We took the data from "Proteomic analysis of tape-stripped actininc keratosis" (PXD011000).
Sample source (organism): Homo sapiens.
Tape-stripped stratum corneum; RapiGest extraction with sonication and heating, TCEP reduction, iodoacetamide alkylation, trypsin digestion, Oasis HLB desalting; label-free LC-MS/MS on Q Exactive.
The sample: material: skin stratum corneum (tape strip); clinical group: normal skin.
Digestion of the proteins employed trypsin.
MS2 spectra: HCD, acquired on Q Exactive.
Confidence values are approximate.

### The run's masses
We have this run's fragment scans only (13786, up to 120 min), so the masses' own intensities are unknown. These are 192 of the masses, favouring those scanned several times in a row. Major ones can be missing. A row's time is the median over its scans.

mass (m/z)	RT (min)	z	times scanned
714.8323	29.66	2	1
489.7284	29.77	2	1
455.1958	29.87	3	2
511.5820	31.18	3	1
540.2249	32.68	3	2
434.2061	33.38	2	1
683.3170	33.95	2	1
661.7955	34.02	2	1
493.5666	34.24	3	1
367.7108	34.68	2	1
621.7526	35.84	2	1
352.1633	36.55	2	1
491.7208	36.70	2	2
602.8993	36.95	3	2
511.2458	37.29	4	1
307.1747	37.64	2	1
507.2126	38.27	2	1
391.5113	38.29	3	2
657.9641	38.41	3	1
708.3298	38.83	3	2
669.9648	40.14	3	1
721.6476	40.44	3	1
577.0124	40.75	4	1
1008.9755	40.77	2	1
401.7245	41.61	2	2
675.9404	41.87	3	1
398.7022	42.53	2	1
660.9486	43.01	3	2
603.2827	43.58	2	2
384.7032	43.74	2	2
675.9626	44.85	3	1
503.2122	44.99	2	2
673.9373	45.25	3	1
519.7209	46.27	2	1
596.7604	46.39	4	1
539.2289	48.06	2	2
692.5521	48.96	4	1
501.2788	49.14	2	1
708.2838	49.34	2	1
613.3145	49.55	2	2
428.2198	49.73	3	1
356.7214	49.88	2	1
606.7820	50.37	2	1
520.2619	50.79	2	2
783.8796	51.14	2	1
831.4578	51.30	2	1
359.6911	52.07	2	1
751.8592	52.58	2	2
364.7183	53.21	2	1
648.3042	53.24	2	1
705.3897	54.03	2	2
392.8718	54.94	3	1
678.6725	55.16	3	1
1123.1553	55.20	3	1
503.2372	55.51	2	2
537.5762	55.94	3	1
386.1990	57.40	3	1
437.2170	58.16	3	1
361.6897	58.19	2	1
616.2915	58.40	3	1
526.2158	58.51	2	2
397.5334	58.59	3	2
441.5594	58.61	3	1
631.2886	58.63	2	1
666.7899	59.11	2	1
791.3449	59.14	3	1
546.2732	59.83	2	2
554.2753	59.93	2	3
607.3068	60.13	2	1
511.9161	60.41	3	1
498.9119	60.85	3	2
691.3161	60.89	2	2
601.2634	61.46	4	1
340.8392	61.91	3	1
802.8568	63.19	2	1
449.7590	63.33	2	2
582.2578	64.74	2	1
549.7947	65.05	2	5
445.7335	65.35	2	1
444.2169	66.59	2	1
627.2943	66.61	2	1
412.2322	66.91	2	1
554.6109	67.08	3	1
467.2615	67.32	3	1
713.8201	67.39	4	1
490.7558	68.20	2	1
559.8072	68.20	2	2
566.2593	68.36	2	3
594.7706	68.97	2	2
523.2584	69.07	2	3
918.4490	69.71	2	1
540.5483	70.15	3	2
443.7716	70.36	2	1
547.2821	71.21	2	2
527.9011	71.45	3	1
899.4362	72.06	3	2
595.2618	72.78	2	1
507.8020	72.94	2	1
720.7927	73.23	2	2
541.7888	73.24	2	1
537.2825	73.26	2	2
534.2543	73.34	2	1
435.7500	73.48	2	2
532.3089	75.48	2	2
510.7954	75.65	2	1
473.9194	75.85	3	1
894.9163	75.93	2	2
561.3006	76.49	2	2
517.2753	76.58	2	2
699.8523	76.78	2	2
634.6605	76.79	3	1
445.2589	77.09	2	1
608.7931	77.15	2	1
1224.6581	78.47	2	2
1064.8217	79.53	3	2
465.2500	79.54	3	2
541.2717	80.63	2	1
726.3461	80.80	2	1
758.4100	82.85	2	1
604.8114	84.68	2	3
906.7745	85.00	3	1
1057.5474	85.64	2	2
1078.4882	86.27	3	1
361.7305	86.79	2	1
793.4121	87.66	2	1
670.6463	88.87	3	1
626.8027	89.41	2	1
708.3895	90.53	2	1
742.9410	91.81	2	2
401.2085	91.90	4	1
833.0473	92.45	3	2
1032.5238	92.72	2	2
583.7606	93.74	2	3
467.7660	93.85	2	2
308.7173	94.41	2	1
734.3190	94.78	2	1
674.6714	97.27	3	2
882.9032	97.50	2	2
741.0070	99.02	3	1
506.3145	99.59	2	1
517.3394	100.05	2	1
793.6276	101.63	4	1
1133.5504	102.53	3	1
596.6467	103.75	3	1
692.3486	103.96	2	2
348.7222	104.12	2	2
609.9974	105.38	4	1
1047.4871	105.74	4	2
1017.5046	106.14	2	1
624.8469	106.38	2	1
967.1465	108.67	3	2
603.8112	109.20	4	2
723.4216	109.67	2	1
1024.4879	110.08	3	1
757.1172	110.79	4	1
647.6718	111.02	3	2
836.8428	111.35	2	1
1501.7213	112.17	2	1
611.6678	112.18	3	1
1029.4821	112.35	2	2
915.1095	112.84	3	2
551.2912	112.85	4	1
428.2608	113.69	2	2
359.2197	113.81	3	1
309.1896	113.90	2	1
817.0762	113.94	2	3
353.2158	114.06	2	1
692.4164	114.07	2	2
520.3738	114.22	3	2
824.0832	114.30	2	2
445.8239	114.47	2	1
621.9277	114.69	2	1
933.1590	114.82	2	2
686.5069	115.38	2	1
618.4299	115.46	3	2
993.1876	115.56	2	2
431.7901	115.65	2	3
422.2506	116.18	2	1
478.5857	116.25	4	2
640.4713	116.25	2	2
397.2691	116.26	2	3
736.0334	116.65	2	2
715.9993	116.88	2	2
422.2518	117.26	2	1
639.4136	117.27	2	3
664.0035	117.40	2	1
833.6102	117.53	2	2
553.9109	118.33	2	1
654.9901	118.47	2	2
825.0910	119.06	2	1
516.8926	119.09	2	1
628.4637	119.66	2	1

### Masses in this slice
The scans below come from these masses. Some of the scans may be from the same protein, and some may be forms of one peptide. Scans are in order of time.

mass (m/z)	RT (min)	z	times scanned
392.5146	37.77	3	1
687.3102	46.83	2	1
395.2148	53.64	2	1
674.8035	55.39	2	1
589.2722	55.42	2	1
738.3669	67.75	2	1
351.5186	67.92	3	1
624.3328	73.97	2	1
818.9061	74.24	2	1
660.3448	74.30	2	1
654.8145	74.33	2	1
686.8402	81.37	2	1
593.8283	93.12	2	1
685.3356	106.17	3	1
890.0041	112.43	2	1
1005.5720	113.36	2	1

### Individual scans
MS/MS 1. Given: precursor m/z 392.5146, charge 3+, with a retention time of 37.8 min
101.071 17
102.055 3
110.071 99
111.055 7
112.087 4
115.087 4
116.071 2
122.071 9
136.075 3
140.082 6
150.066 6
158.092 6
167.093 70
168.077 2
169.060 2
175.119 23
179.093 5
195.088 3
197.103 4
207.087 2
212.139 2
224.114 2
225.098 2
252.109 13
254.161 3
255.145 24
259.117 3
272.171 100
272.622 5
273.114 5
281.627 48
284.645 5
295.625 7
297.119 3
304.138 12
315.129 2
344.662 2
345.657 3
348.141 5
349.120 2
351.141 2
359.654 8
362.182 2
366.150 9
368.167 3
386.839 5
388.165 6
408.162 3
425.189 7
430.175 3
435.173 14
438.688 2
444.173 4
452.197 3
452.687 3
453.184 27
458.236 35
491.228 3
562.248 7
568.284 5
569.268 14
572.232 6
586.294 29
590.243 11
Best hit: [Carbamidomethyl]-HGNSHQGEPR (moderate); else H[Carbamidomethyl]GNSHQGEPR (very low)
The site of the modification is ambiguous.
Fragment assignments (best match): imm Q = 101.07 | imm E = 102.06 | imm H = 110.07 | imm R-NH3 = 112.09 | y1-NH3 = 158.09 | a1 = 167.09 | y1 = 175.12 | b1 = 195.09 | int(SH-CO) = 197.10 | int(SH-H2O) = 207.09 | a2 = 224.11 | int(SH) = 225.10 | b2 = 252.11 | y2-H2O = 254.16 | y2-NH3 = 255.15 | y2 = 272.17 | y5-H2O^2+ = 284.65 | b5^2+ = 295.63 | int(QGE-H2O) = 297.12 | int(QGE) = 315.13 | b3-H2O = 348.14 | b6-NH3^2+ = 351.14 | b6^2+ = 359.65 | y6^2+ = 362.18 | b3 = 366.15 | precursor-NH3^3+ = 386.84 | b7^2+ = 388.17 | a4 = 425.19 | b4-H2O = 435.17 | b8-NH3^2+ = 444.17 | b8^2+ = 452.69 | b4 = 453.18 | y4 = 458.24 | y9^2+ = 491.23 | a5 = 562.25 | y5-H2O = 568.28 | y5-NH3 = 569.27 | b5-H2O = 572.23 | y5 = 586.29 | b5 = 590.24

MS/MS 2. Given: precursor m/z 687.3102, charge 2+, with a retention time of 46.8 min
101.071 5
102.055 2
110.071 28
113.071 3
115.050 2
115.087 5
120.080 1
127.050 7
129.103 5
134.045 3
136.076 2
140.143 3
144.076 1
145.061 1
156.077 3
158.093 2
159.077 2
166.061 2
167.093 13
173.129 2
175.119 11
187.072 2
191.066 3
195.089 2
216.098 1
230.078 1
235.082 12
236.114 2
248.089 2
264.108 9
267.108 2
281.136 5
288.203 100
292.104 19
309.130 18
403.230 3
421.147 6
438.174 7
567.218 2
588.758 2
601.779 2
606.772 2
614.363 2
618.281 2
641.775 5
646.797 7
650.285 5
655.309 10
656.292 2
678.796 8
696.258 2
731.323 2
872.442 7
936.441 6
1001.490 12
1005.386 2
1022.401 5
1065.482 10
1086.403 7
Best hit: [Carbamidomethyl]-NHEEEM[Oxidation]KDLR (low); else NH[Carbamidomethyl]EEEM[Oxidation]KDLR (very low)
The site of the modification is ambiguous.
Fragment assignments (best match): imm E = 102.06 | imm H = 110.07 | a1 = 144.08 | y1-NH3 = 158.09 | y1 = 175.12 | int(HE) = 267.11 | a2 = 281.14 | y2 = 288.20 | b2-NH3 = 292.10 | b2 = 309.13 | y3 = 403.23 | b3-NH3 = 421.15 | b3 = 438.17 | b4 = 567.22 | y9^2+ = 601.78 | y5-CH4SO = 614.36 | precursor-CH4SO^2+ = 655.31 | precursor-NH3^2+ = 678.80 | b5 = 696.26 | y7-CH4SO = 872.44 | y7 = 936.44 | y8-CH4SO = 1001.49 | y8 = 1065.48 | b8 = 1086.40

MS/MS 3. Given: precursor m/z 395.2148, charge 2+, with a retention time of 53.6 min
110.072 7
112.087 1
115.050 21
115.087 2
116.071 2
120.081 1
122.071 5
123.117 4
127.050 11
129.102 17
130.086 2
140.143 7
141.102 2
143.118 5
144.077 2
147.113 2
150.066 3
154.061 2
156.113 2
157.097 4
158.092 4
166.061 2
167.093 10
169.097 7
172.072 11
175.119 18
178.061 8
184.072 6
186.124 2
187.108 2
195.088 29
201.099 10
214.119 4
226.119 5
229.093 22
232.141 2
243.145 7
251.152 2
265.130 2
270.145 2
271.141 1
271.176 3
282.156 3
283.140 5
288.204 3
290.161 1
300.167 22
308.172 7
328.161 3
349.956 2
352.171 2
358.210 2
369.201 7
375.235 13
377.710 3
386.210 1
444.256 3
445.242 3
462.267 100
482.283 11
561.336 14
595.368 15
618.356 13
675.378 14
Best hit: GGGGVSSLR (very high)
Fragment assignments: imm R-NH3 = 112.09 | b2 = 115.05 | int(GV-CO) = 129.10 | a3 = 144.08 | b3-H2O = 154.06 | int(GV) = 157.10 | y1-NH3 = 158.09 | int(VS-H2O) = 169.10 | b3 = 172.07 | y1 = 175.12 | int(VS) = 187.11 | a4 = 201.10 | int(GGV) = 214.12 | b4 = 229.09 | int(GGGV) = 271.14 | y2-NH3 = 271.18 | y2 = 288.20 | a5 = 300.17 | b5 = 328.16 | y3-NH3 = 358.21 | y3 = 375.24 | precursor-H2O^2+ = 386.21 | y4-H2O = 444.26 | y4-NH3 = 445.24 | y4 = 462.27 | y5 = 561.34 | y6 = 618.36 | y7 = 675.38

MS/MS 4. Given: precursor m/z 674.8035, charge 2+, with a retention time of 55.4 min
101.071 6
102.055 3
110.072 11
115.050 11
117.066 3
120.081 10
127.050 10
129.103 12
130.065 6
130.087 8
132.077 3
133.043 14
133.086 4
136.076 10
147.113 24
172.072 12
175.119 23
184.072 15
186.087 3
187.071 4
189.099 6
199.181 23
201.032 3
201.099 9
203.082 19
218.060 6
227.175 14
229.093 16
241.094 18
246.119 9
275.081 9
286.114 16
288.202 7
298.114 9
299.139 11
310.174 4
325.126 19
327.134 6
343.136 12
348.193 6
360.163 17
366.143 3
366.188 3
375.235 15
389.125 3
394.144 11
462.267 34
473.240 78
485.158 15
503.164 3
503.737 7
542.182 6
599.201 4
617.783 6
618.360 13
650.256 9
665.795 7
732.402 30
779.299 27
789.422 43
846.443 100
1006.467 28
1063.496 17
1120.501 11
Against scan 3, this peptide measures about 559.18 Da heavier. The peaks in common include scan 3's b2, b3, b4, y1, y2, y3, y4 and y6.
Best hit: GGGGGGC[Carbamidomethyl]GGGGGVSSLR (very high)
Fragment assignments: b2 = 115.05 | imm C(cam) = 133.04 | b3 = 172.07 | y1 = 175.12 | a4 = 201.10 | int(GC[Carbamidomethyl]) = 218.06 | b4 = 229.09 | int(GGC[Carbamidomethyl]) = 275.08 | b5 = 286.11 | y2 = 288.20 | b6-H2O = 325.13 | b6 = 343.14 | y3 = 375.24 | y4 = 462.27 | b7-H2O = 485.16 | b7 = 503.16 | y11^2+ = 503.74 | b8-H2O = 542.18 | b9-H2O = 599.20 | y15^2+ = 617.78 | y6 = 618.36 | precursor-H2O^2+ = 665.80 | y8 = 732.40 | y9 = 789.42 | y10 = 846.44 | y11 = 1006.47 | y12 = 1063.50

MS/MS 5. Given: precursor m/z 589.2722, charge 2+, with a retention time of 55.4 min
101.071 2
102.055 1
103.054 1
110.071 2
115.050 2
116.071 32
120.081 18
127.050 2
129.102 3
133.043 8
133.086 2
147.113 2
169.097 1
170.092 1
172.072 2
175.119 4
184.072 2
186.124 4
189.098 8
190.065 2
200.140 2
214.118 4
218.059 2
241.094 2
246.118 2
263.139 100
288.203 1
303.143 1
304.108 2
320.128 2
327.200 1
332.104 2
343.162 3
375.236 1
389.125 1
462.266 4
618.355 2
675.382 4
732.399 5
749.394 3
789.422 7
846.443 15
Relative to scan 4, the neutral mass is about 171.06 Da lighter. Shared peaks include scan 4's y1, y2, y3, y4, y6, y8, y9 and y10. Shifted by that mass: that scan's b7 to 332.10 (b4 here).
Best hit: GGGC[Carbamidomethyl]GGGGGVSSLR (very high)
Fragment assignments: b2 = 115.05 | imm C(cam) = 133.04 | b3 = 172.07 | y1 = 175.12 | y2 = 288.20 | a4 = 304.11 | b4 = 332.10 | y3 = 375.24 | b5 = 389.13 | y4 = 462.27 | y6 = 618.36 | y7 = 675.38 | y8 = 732.40 | y9 = 789.42 | y10 = 846.44

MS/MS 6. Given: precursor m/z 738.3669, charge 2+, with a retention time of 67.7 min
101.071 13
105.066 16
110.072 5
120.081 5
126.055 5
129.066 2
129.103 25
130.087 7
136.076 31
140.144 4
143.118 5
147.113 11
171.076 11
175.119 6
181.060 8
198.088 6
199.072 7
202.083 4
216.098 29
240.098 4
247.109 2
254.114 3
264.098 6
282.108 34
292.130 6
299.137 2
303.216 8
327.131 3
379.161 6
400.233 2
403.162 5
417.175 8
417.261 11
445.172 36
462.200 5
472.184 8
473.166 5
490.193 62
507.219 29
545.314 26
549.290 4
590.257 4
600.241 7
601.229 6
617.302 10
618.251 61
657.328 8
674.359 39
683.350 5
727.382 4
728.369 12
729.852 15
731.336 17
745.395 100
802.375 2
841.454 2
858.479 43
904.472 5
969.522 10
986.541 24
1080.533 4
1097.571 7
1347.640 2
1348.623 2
Best hit: SQYE[Dehydrated]QLAEQNRK (high)
Fragment assignments: imm Q = 101.07 | y1-H2O = 129.10 | y1-NH3 = 130.09 | imm Y = 136.08 | y1 = 147.11 | b2-H2O = 198.09 | b2-NH3 = 199.07 | b2 = 216.10 | int(E[Dehydrated]Q) = 240.10 | int(QY) = 292.13 | y2 = 303.22 | b3 = 379.16 | y3-NH3 = 400.23 | int(QYE[Dehydrated]) = 403.16 | y3 = 417.26 | a4 = 462.20 | b4-H2O = 472.18 | b4-NH3 = 473.17 | b4 = 490.19 | y4 = 545.31 | y9^2+ = 549.29 | a5 = 590.26 | b5-H2O = 600.24 | b5-NH3 = 601.23 | b5 = 618.25 | y5-NH3 = 657.33 | y5 = 674.36 | y6-H2O = 727.38 | y6-NH3 = 728.37 | precursor-NH3^2+ = 729.85 | b6 = 731.34 | y6 = 745.40 | b7 = 802.38 | y7-NH3 = 841.45 | y7 = 858.48 | y8 = 986.54 | y9 = 1097.57

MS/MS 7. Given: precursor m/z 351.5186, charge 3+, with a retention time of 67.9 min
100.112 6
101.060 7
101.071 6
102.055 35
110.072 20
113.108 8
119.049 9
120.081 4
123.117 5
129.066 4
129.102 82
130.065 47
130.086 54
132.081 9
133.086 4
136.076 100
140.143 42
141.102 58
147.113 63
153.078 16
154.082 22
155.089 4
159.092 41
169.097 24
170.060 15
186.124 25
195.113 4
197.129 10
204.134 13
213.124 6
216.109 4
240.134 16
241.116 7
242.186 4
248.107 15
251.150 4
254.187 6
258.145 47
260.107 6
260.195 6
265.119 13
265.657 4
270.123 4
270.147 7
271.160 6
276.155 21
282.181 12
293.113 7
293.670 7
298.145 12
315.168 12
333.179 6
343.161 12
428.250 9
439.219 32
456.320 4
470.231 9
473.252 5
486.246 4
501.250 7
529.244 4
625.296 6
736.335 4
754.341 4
Best hit: [Carbamidomethyl]-IKEWYEK (low); else IK[Carbamidomethyl]EWYEK (very low)
The site of the modification is ambiguous.
Fragment assignments (best match): imm E = 102.06 | y1-H2O = 129.10 | y1-NH3 = 130.09 | imm Y = 136.08 | b2-H2O^2+ = 141.10 | y1 = 147.11 | imm W = 159.09 | y2-H2O = 258.15 | int(YE-CO) = 265.12 | y2 = 276.16 | b2-NH3 = 282.18 | int(YE) = 293.11 | b3 = 428.25 | y3 = 439.22 | y4 = 625.30 | y5-H2O = 736.34 | y5 = 754.34

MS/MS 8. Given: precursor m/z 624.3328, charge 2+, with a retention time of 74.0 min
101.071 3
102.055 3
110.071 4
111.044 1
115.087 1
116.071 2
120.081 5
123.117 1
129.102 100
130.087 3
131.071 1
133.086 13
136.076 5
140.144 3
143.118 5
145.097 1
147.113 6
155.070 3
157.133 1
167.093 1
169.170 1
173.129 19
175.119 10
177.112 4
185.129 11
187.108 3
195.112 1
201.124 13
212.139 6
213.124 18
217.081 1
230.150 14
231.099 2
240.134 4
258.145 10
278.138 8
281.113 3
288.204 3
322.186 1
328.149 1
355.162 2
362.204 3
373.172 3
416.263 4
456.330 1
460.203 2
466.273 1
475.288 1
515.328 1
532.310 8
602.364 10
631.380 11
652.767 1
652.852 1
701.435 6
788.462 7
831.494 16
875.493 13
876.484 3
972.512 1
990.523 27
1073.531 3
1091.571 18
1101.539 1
Best hit: [Carbamidomethyl]-VTDSSVSVQLR (high)
Fragment assignments: imm Q = 101.07 | a1 = 129.10 | y1 = 175.12 | int(SV) = 187.11 | int(TD) = 217.08 | a2 = 230.15 | b2-H2O = 240.13 | b2 = 258.15 | y2 = 288.20 | b3-H2O = 355.16 | b3 = 373.17 | y3 = 416.26 | b4 = 460.20 | y4 = 515.33 | y5 = 602.36 | y6 = 701.44 | y7 = 788.46 | y8 = 875.49 | y9-H2O = 972.51 | y9 = 990.52 | y10 = 1091.57

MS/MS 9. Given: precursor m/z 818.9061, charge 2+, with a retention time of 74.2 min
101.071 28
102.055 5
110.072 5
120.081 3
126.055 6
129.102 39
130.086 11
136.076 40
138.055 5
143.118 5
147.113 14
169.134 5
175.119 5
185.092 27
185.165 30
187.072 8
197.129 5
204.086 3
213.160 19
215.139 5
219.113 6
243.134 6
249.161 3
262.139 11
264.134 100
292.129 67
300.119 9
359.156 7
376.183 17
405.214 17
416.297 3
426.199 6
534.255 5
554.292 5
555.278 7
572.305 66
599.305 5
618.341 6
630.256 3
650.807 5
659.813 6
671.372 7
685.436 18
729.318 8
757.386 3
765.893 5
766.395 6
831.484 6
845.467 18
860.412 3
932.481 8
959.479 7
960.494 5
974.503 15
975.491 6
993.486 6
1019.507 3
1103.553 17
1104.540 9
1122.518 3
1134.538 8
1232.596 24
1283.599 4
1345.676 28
Best hit: [Carbamidomethyl]-AYLEEEC[Carbamidomethyl]PATLRK (moderate)
Fragment assignments: a1 = 101.07 | imm E = 102.06 | y1-H2O = 129.10 | y1-NH3 = 130.09 | imm Y = 136.08 | y1 = 147.11 | int(TL-H2O) = 197.13 | int(TL) = 215.14 | int(LE) = 243.13 | a2 = 264.13 | b2 = 292.13 | b3 = 405.21 | y3 = 416.30 | b4 = 534.26 | y6 = 685.44 | y7 = 845.47 | y8 = 974.50 | y9 = 1103.55 | y10 = 1232.60 | y11 = 1345.68

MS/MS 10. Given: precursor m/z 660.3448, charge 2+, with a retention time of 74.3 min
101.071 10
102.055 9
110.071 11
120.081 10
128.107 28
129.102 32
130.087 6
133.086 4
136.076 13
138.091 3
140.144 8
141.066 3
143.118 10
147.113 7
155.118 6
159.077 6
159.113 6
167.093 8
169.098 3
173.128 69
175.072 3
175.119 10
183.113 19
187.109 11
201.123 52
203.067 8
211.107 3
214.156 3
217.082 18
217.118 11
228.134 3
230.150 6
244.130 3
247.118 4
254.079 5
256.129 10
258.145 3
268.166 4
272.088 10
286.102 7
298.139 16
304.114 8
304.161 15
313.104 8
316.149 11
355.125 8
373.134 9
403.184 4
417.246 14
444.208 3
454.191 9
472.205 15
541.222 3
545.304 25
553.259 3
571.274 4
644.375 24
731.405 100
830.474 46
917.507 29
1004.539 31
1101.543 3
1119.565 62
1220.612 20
Best hit: VTDSSVSVQLRE (very high)
Fragment assignments: imm Q = 101.07 | imm E = 102.06 | int(SV-CO) = 159.11 | int(SV-H2O) = 169.10 | a2 = 173.13 | int(SS) = 175.07 | b2-H2O = 183.11 | int(SV) = 187.11 | b2 = 201.12 | int(DS) = 203.07 | int(TD) = 217.08 | int(VQ) = 228.13 | int(TDS-H2O) = 286.10 | b3-H2O = 298.14 | int(TDS) = 304.11 | y2 = 304.16 | b3 = 316.15 | b4 = 403.18 | y3 = 417.25 | b5-H2O = 472.21 | y4 = 545.30 | b6-H2O = 571.27 | y5 = 644.38 | y6 = 731.41 | y7 = 830.47 | y8 = 917.51 | y9 = 1004.54 | y10 = 1119.57 | y11 = 1220.61

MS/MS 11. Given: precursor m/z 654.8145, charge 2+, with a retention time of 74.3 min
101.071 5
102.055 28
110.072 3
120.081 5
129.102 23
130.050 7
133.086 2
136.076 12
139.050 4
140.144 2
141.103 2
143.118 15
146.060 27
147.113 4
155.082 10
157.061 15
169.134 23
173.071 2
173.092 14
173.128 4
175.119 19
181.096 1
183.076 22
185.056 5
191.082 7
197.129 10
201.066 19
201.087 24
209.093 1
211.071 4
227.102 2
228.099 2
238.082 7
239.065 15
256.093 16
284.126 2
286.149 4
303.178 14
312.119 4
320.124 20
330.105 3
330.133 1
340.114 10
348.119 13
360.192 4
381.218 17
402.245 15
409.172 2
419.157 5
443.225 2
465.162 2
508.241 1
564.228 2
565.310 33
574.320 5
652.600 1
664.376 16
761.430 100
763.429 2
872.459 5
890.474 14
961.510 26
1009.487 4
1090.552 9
Best hit: W[Dioxidation]EAEPVYVQR (high)
Fragment assignments: imm Q = 101.07 | imm E = 102.06 | imm Y = 136.08 | int(PV-CO) = 169.13 | int(EA-CO) = 173.09 | y1 = 175.12 | int(EA-H2O) = 183.08 | a1 = 191.08 | int(PV) = 197.13 | int(EA) = 201.09 | int(EP-H2O) = 209.09 | int(EP) = 227.10 | y2-NH3 = 286.15 | y2 = 303.18 | a2 = 320.12 | b2-H2O = 330.11 | b2 = 348.12 | int(PVY) = 360.19 | y6^2+ = 381.22 | y3 = 402.25 | b3 = 419.16 | y4 = 565.31 | y5 = 664.38 | y6 = 761.43 | y7-H2O = 872.46 | y7 = 890.47 | y8 = 961.51 | y9 = 1090.55

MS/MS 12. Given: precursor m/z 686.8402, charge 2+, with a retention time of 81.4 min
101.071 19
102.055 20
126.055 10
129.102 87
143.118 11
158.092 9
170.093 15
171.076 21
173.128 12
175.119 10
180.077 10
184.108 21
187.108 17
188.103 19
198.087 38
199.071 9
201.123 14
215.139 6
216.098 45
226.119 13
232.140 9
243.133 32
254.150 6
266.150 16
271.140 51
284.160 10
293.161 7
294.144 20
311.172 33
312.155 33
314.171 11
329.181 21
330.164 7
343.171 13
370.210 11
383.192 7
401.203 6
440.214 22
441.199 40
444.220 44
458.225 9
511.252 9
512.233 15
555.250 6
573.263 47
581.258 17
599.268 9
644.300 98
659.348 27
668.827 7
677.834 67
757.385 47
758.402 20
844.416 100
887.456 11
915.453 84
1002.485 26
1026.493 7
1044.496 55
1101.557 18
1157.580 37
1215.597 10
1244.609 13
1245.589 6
Best hit: QSLEASLAETE[Dehydrated]GR (moderate); else QSLEASLAET[Dehydrated]EGR (very low)
The site of the modification is ambiguous.
Fragment assignments (best match): a1 = 101.07 | imm E = 102.06 | y1-NH3 = 158.09 | int(SL-CO) = 173.13 | y1 = 175.12 | a2 = 188.10 | b2-H2O = 198.09 | b2-NH3 = 199.07 | int(SL) = 201.12 | int(LE-CO) = 215.14 | b2 = 216.10 | y2 = 232.14 | int(LE) = 243.13 | b3-H2O = 311.17 | b3-NH3 = 312.16 | int(LEA) = 314.17 | b3 = 329.18 | int(SLE) = 330.16 | y3 = 343.17 | int(SLEA) = 401.20 | b4-H2O = 440.21 | b4-NH3 = 441.20 | y4 = 444.22 | b4 = 458.23 | b5-H2O = 511.25 | b5-NH3 = 512.23 | y5-H2O = 555.25 | y5 = 573.26 | b6-NH3 = 599.27 | y6 = 644.30 | precursor-H2O^2+ = 677.83 | y7 = 757.39 | y8 = 844.42 | y9 = 915.45 | y10-H2O = 1026.49 | y10 = 1044.50 | y11 = 1157.58 | y12 = 1244.61

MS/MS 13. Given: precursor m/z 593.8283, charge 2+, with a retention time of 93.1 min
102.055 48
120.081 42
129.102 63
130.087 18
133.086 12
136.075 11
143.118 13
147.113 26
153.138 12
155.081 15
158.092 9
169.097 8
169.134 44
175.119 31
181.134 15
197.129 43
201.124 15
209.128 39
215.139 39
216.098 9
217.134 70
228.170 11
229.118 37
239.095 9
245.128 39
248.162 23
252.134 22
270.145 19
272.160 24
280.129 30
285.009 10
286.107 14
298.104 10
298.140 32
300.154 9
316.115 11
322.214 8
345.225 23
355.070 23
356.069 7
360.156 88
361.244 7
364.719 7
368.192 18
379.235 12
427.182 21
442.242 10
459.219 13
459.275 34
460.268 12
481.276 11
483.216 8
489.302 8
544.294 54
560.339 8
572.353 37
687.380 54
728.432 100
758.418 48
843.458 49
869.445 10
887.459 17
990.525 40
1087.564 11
Best hit: VPFDPAAQITK (very high)
Fragment assignments: imm F = 120.08 | y1-H2O = 129.10 | y1-NH3 = 130.09 | y1 = 147.11 | a2 = 169.13 | b2 = 197.13 | y2 = 248.16 | y5-NH3^2+ = 272.16 | int(PFD) = 360.16 | y3 = 361.24 | y7^2+ = 364.72 | int(PAAQ) = 368.19 | b4 = 459.22 | int(PAAQI) = 481.28 | y4 = 489.30 | y10^2+ = 544.29 | y5 = 560.34 | y7 = 728.43 | y8 = 843.46 | y9 = 990.53 | y10 = 1087.56

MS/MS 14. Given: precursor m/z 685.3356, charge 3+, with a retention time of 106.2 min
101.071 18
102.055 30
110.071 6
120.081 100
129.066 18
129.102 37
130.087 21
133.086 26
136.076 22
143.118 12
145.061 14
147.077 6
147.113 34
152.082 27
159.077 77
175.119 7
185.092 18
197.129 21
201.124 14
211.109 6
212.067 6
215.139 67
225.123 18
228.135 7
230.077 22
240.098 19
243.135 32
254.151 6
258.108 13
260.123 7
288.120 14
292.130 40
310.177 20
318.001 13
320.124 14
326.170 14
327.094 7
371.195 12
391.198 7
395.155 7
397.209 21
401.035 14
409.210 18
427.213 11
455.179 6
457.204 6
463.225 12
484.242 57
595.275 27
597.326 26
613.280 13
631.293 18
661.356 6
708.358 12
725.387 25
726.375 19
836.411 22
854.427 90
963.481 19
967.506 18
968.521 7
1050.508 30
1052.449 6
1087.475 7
Best hit: ELTTE[Carbamidomethyl]IDNNIEQISSYK (moderate)
Fragment assignments: imm Q = 101.07 | a1 = 102.06 | y1-H2O = 129.10 | y1-NH3 = 130.09 | imm Y = 136.08 | y2-NH3^2+ = 147.08 | y1 = 147.11 | int(IS) = 201.12 | a2 = 215.14 | b2-H2O = 225.12 | int(NI) = 228.14 | int(DN) = 230.08 | int(EQ-H2O) = 240.10 | b2 = 243.14 | int(EQ) = 258.11 | int(TE[Carbamidomethyl]-CO) = 260.12 | int(TE[Carbamidomethyl]) = 288.12 | y2 = 310.18 | b3-H2O = 326.17 | int(IEQ) = 371.20 | y3 = 397.21 | int(IDNN) = 457.20 | y4 = 484.24 | y5 = 597.33 | b5-H2O = 613.28 | b5 = 631.29 | y6-NH3 = 708.36 | y6 = 725.39 | b6-H2O = 726.38 | y7-H2O = 836.41 | y7 = 854.43 | y8 = 967.51

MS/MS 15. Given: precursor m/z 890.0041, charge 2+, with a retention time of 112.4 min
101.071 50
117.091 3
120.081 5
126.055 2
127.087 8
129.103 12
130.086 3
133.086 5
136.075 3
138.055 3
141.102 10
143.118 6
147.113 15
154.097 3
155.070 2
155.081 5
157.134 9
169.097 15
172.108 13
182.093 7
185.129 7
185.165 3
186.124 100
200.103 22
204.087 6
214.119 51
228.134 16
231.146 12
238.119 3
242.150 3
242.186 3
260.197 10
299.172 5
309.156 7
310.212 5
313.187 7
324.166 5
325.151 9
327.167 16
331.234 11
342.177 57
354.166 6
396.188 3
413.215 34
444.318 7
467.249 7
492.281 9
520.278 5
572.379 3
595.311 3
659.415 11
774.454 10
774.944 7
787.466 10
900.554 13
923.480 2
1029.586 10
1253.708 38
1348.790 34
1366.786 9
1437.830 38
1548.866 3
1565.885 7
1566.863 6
Best hit: NVQALE[Dehydrated]IELQSQLALK (moderate); else NVQALEIE[Dehydrated]LQSQLALK (very low)
The site of the modification is ambiguous.
Fragment assignments (best match): imm Q = 101.07 | y1-H2O = 129.10 | y1-NH3 = 130.09 | y1 = 147.11 | int(AL-CO) = 157.13 | int(QA-CO) = 172.11 | int(AL) = 185.13 | a2 = 186.12 | int(QA) = 200.10 | b2 = 214.12 | int(VQ) = 228.13 | int(LQ) = 242.15 | y2-H2O = 242.19 | y2 = 260.20 | int(VQA) = 299.17 | int(QAL) = 313.19 | b3-H2O = 324.17 | b3-NH3 = 325.15 | y3 = 331.23 | b3 = 342.18 | int(E[Dehydrated]IE) = 354.17 | b4-NH3 = 396.19 | b4 = 413.22 | y4 = 444.32 | int(LE[Dehydrated]IE) = 467.25 | y5 = 572.38 | y6 = 659.42 | y7 = 787.47 | y8 = 900.55 | y9 = 1029.59 | y11 = 1253.71 | y12-H2O = 1348.79 | y12 = 1366.79 | y13 = 1437.83 | y14-NH3 = 1548.87 | y14 = 1565.89

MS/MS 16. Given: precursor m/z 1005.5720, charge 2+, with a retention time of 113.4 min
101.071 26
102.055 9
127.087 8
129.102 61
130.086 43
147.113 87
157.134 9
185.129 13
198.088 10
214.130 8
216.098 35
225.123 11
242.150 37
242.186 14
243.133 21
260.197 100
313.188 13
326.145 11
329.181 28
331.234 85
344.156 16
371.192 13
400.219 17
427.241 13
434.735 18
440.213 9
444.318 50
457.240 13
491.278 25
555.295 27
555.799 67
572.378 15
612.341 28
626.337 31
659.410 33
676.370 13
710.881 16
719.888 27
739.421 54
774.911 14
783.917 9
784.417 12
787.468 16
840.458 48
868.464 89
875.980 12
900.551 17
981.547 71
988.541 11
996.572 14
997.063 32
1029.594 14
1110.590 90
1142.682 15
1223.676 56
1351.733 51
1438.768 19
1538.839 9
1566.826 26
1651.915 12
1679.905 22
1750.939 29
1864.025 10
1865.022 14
Best hit: [Carbamidomethyl]-RNVQALEIELQSQLALK (moderate)
Fragment assignments: imm Q = 101.07 | imm E = 102.06 | y1-H2O = 129.10 | y1-NH3 = 130.09 | y1 = 147.11 | int(AL-CO) = 157.13 | int(AL) = 185.13 | int(QS-H2O) = 198.09 | b1 = 214.13 | int(QS) = 216.10 | int(LE-H2O) = 225.12 | int(LQ) = 242.15 | y2-H2O = 242.19 | int(LE) = 243.13 | y2 = 260.20 | int(QAL) = 313.19 | int(QSQ-H2O) = 326.15 | int(LQS) = 329.18 | y3 = 331.23 | int(QSQ) = 344.16 | int(ELQ) = 371.19 | int(SQLA) = 400.22 | b3 = 427.24 | y4 = 444.32 | int(LQSQ) = 457.24 | b8^2+ = 491.28 | b4 = 555.30 | b9^2+ = 555.80 | y5 = 572.38 | b10^2+ = 612.34 | b5 = 626.34 | y6 = 659.41 | b11^2+ = 676.37 | b12-H2O^2+ = 710.88 | b12^2+ = 719.89 | b6 = 739.42 | b13-H2O^2+ = 774.91 | b13^2+ = 783.92 | b13^2+ 13C = 784.42 | y7 = 787.47 | b14^2+ = 840.46 | b7 = 868.46 | b15^2+ = 875.98 | y8 = 900.55 | b8 = 981.55 | precursor-H2O^2+ = 996.57 | precursor-NH3^2+ = 997.06 | y9 = 1029.59 | b9 = 1110.59 | y10 = 1142.68 | b10 = 1223.68 | b11 = 1351.73 | b12 = 1438.77 | a13 = 1538.84 | b13 = 1566.83 | a14 = 1651.92 | b14 = 1679.91 | b15 = 1750.94 | b16 = 1864.03 | b16 13C = 1865.02

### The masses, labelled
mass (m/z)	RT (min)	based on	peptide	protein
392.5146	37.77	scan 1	[Carbamidomethyl]-HGNSHQGEPR (site uncertain)	KRT10 (or a close relative)
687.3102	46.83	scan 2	[Carbamidomethyl]-NHEEEM[Oxidation]KDLR (uncertain)	KRT10 (or a close relative), if the peptide is right
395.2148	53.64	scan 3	GGGGVSSLR	KRT10 (or a close relative)
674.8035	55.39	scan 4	GGGGGGC[Carbamidomethyl]GGGGGVSSLR	KRT10 (or a close relative)
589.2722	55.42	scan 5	GGGC[Carbamidomethyl]GGGGGVSSLR	KRT10 (or a close relative)
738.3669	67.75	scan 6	SQYE[Dehydrated]QLAEQNRK	KRT10 (or a close relative)
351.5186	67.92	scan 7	[Carbamidomethyl]-IKEWYEK (only a guess)	KRT10 (or a close relative), if the peptide is right
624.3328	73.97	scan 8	[Carbamidomethyl]-VTDSSVSVQLR	NCCRP1
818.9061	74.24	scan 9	[Carbamidomethyl]-AYLEEEC[Carbamidomethyl]PATLRK (uncertain)	AZGP1, if the peptide is right
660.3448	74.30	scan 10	VTDSSVSVQLRE	NCCRP1
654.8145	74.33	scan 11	W[Dioxidation]EAEPVYVQR	AZGP1
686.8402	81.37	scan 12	QSLEASLAETE[Dehydrated]GR (site uncertain)	KRT10 (or a close relative)
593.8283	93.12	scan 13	VPFDPAAQITK	AZGP1
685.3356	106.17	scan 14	ELTTE[Carbamidomethyl]IDNNIEQISSYK (uncertain)	KRT10 (or a close relative), if the peptide is right
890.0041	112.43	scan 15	NVQALE[Dehydrated]IELQSQLALK (site uncertain)	KRT10 (or a close relative)
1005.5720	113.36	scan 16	[Carbamidomethyl]-RNVQALEIELQSQLALK (uncertain)	KRT10 (or a close relative), if the peptide is right

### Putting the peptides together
- Scans 1, 3, 4, 5, 6, 12 and 15: 7 peptides of Keratin, type I cytoskeletal 10 (KRT10, P13645). These scans cover residues 19-35, 185-194, 323-334 and 371-399 of its 584 residues. Scans 2, 7, 14 and 16 may belong here too.
- Scans 8 and 10: 2 peptides of F-box only protein 50 (NCCRP1, Q6ZVX7). These scans cover residues 264-275 of its 275 residues.
- Scans 11 and 13: 2 peptides of Zinc-alpha-2-glycoprotein (AZGP1, P25311). These scans cover residues 155-165 and 168-177 of its 298 residues. Scan 9 may belong here too.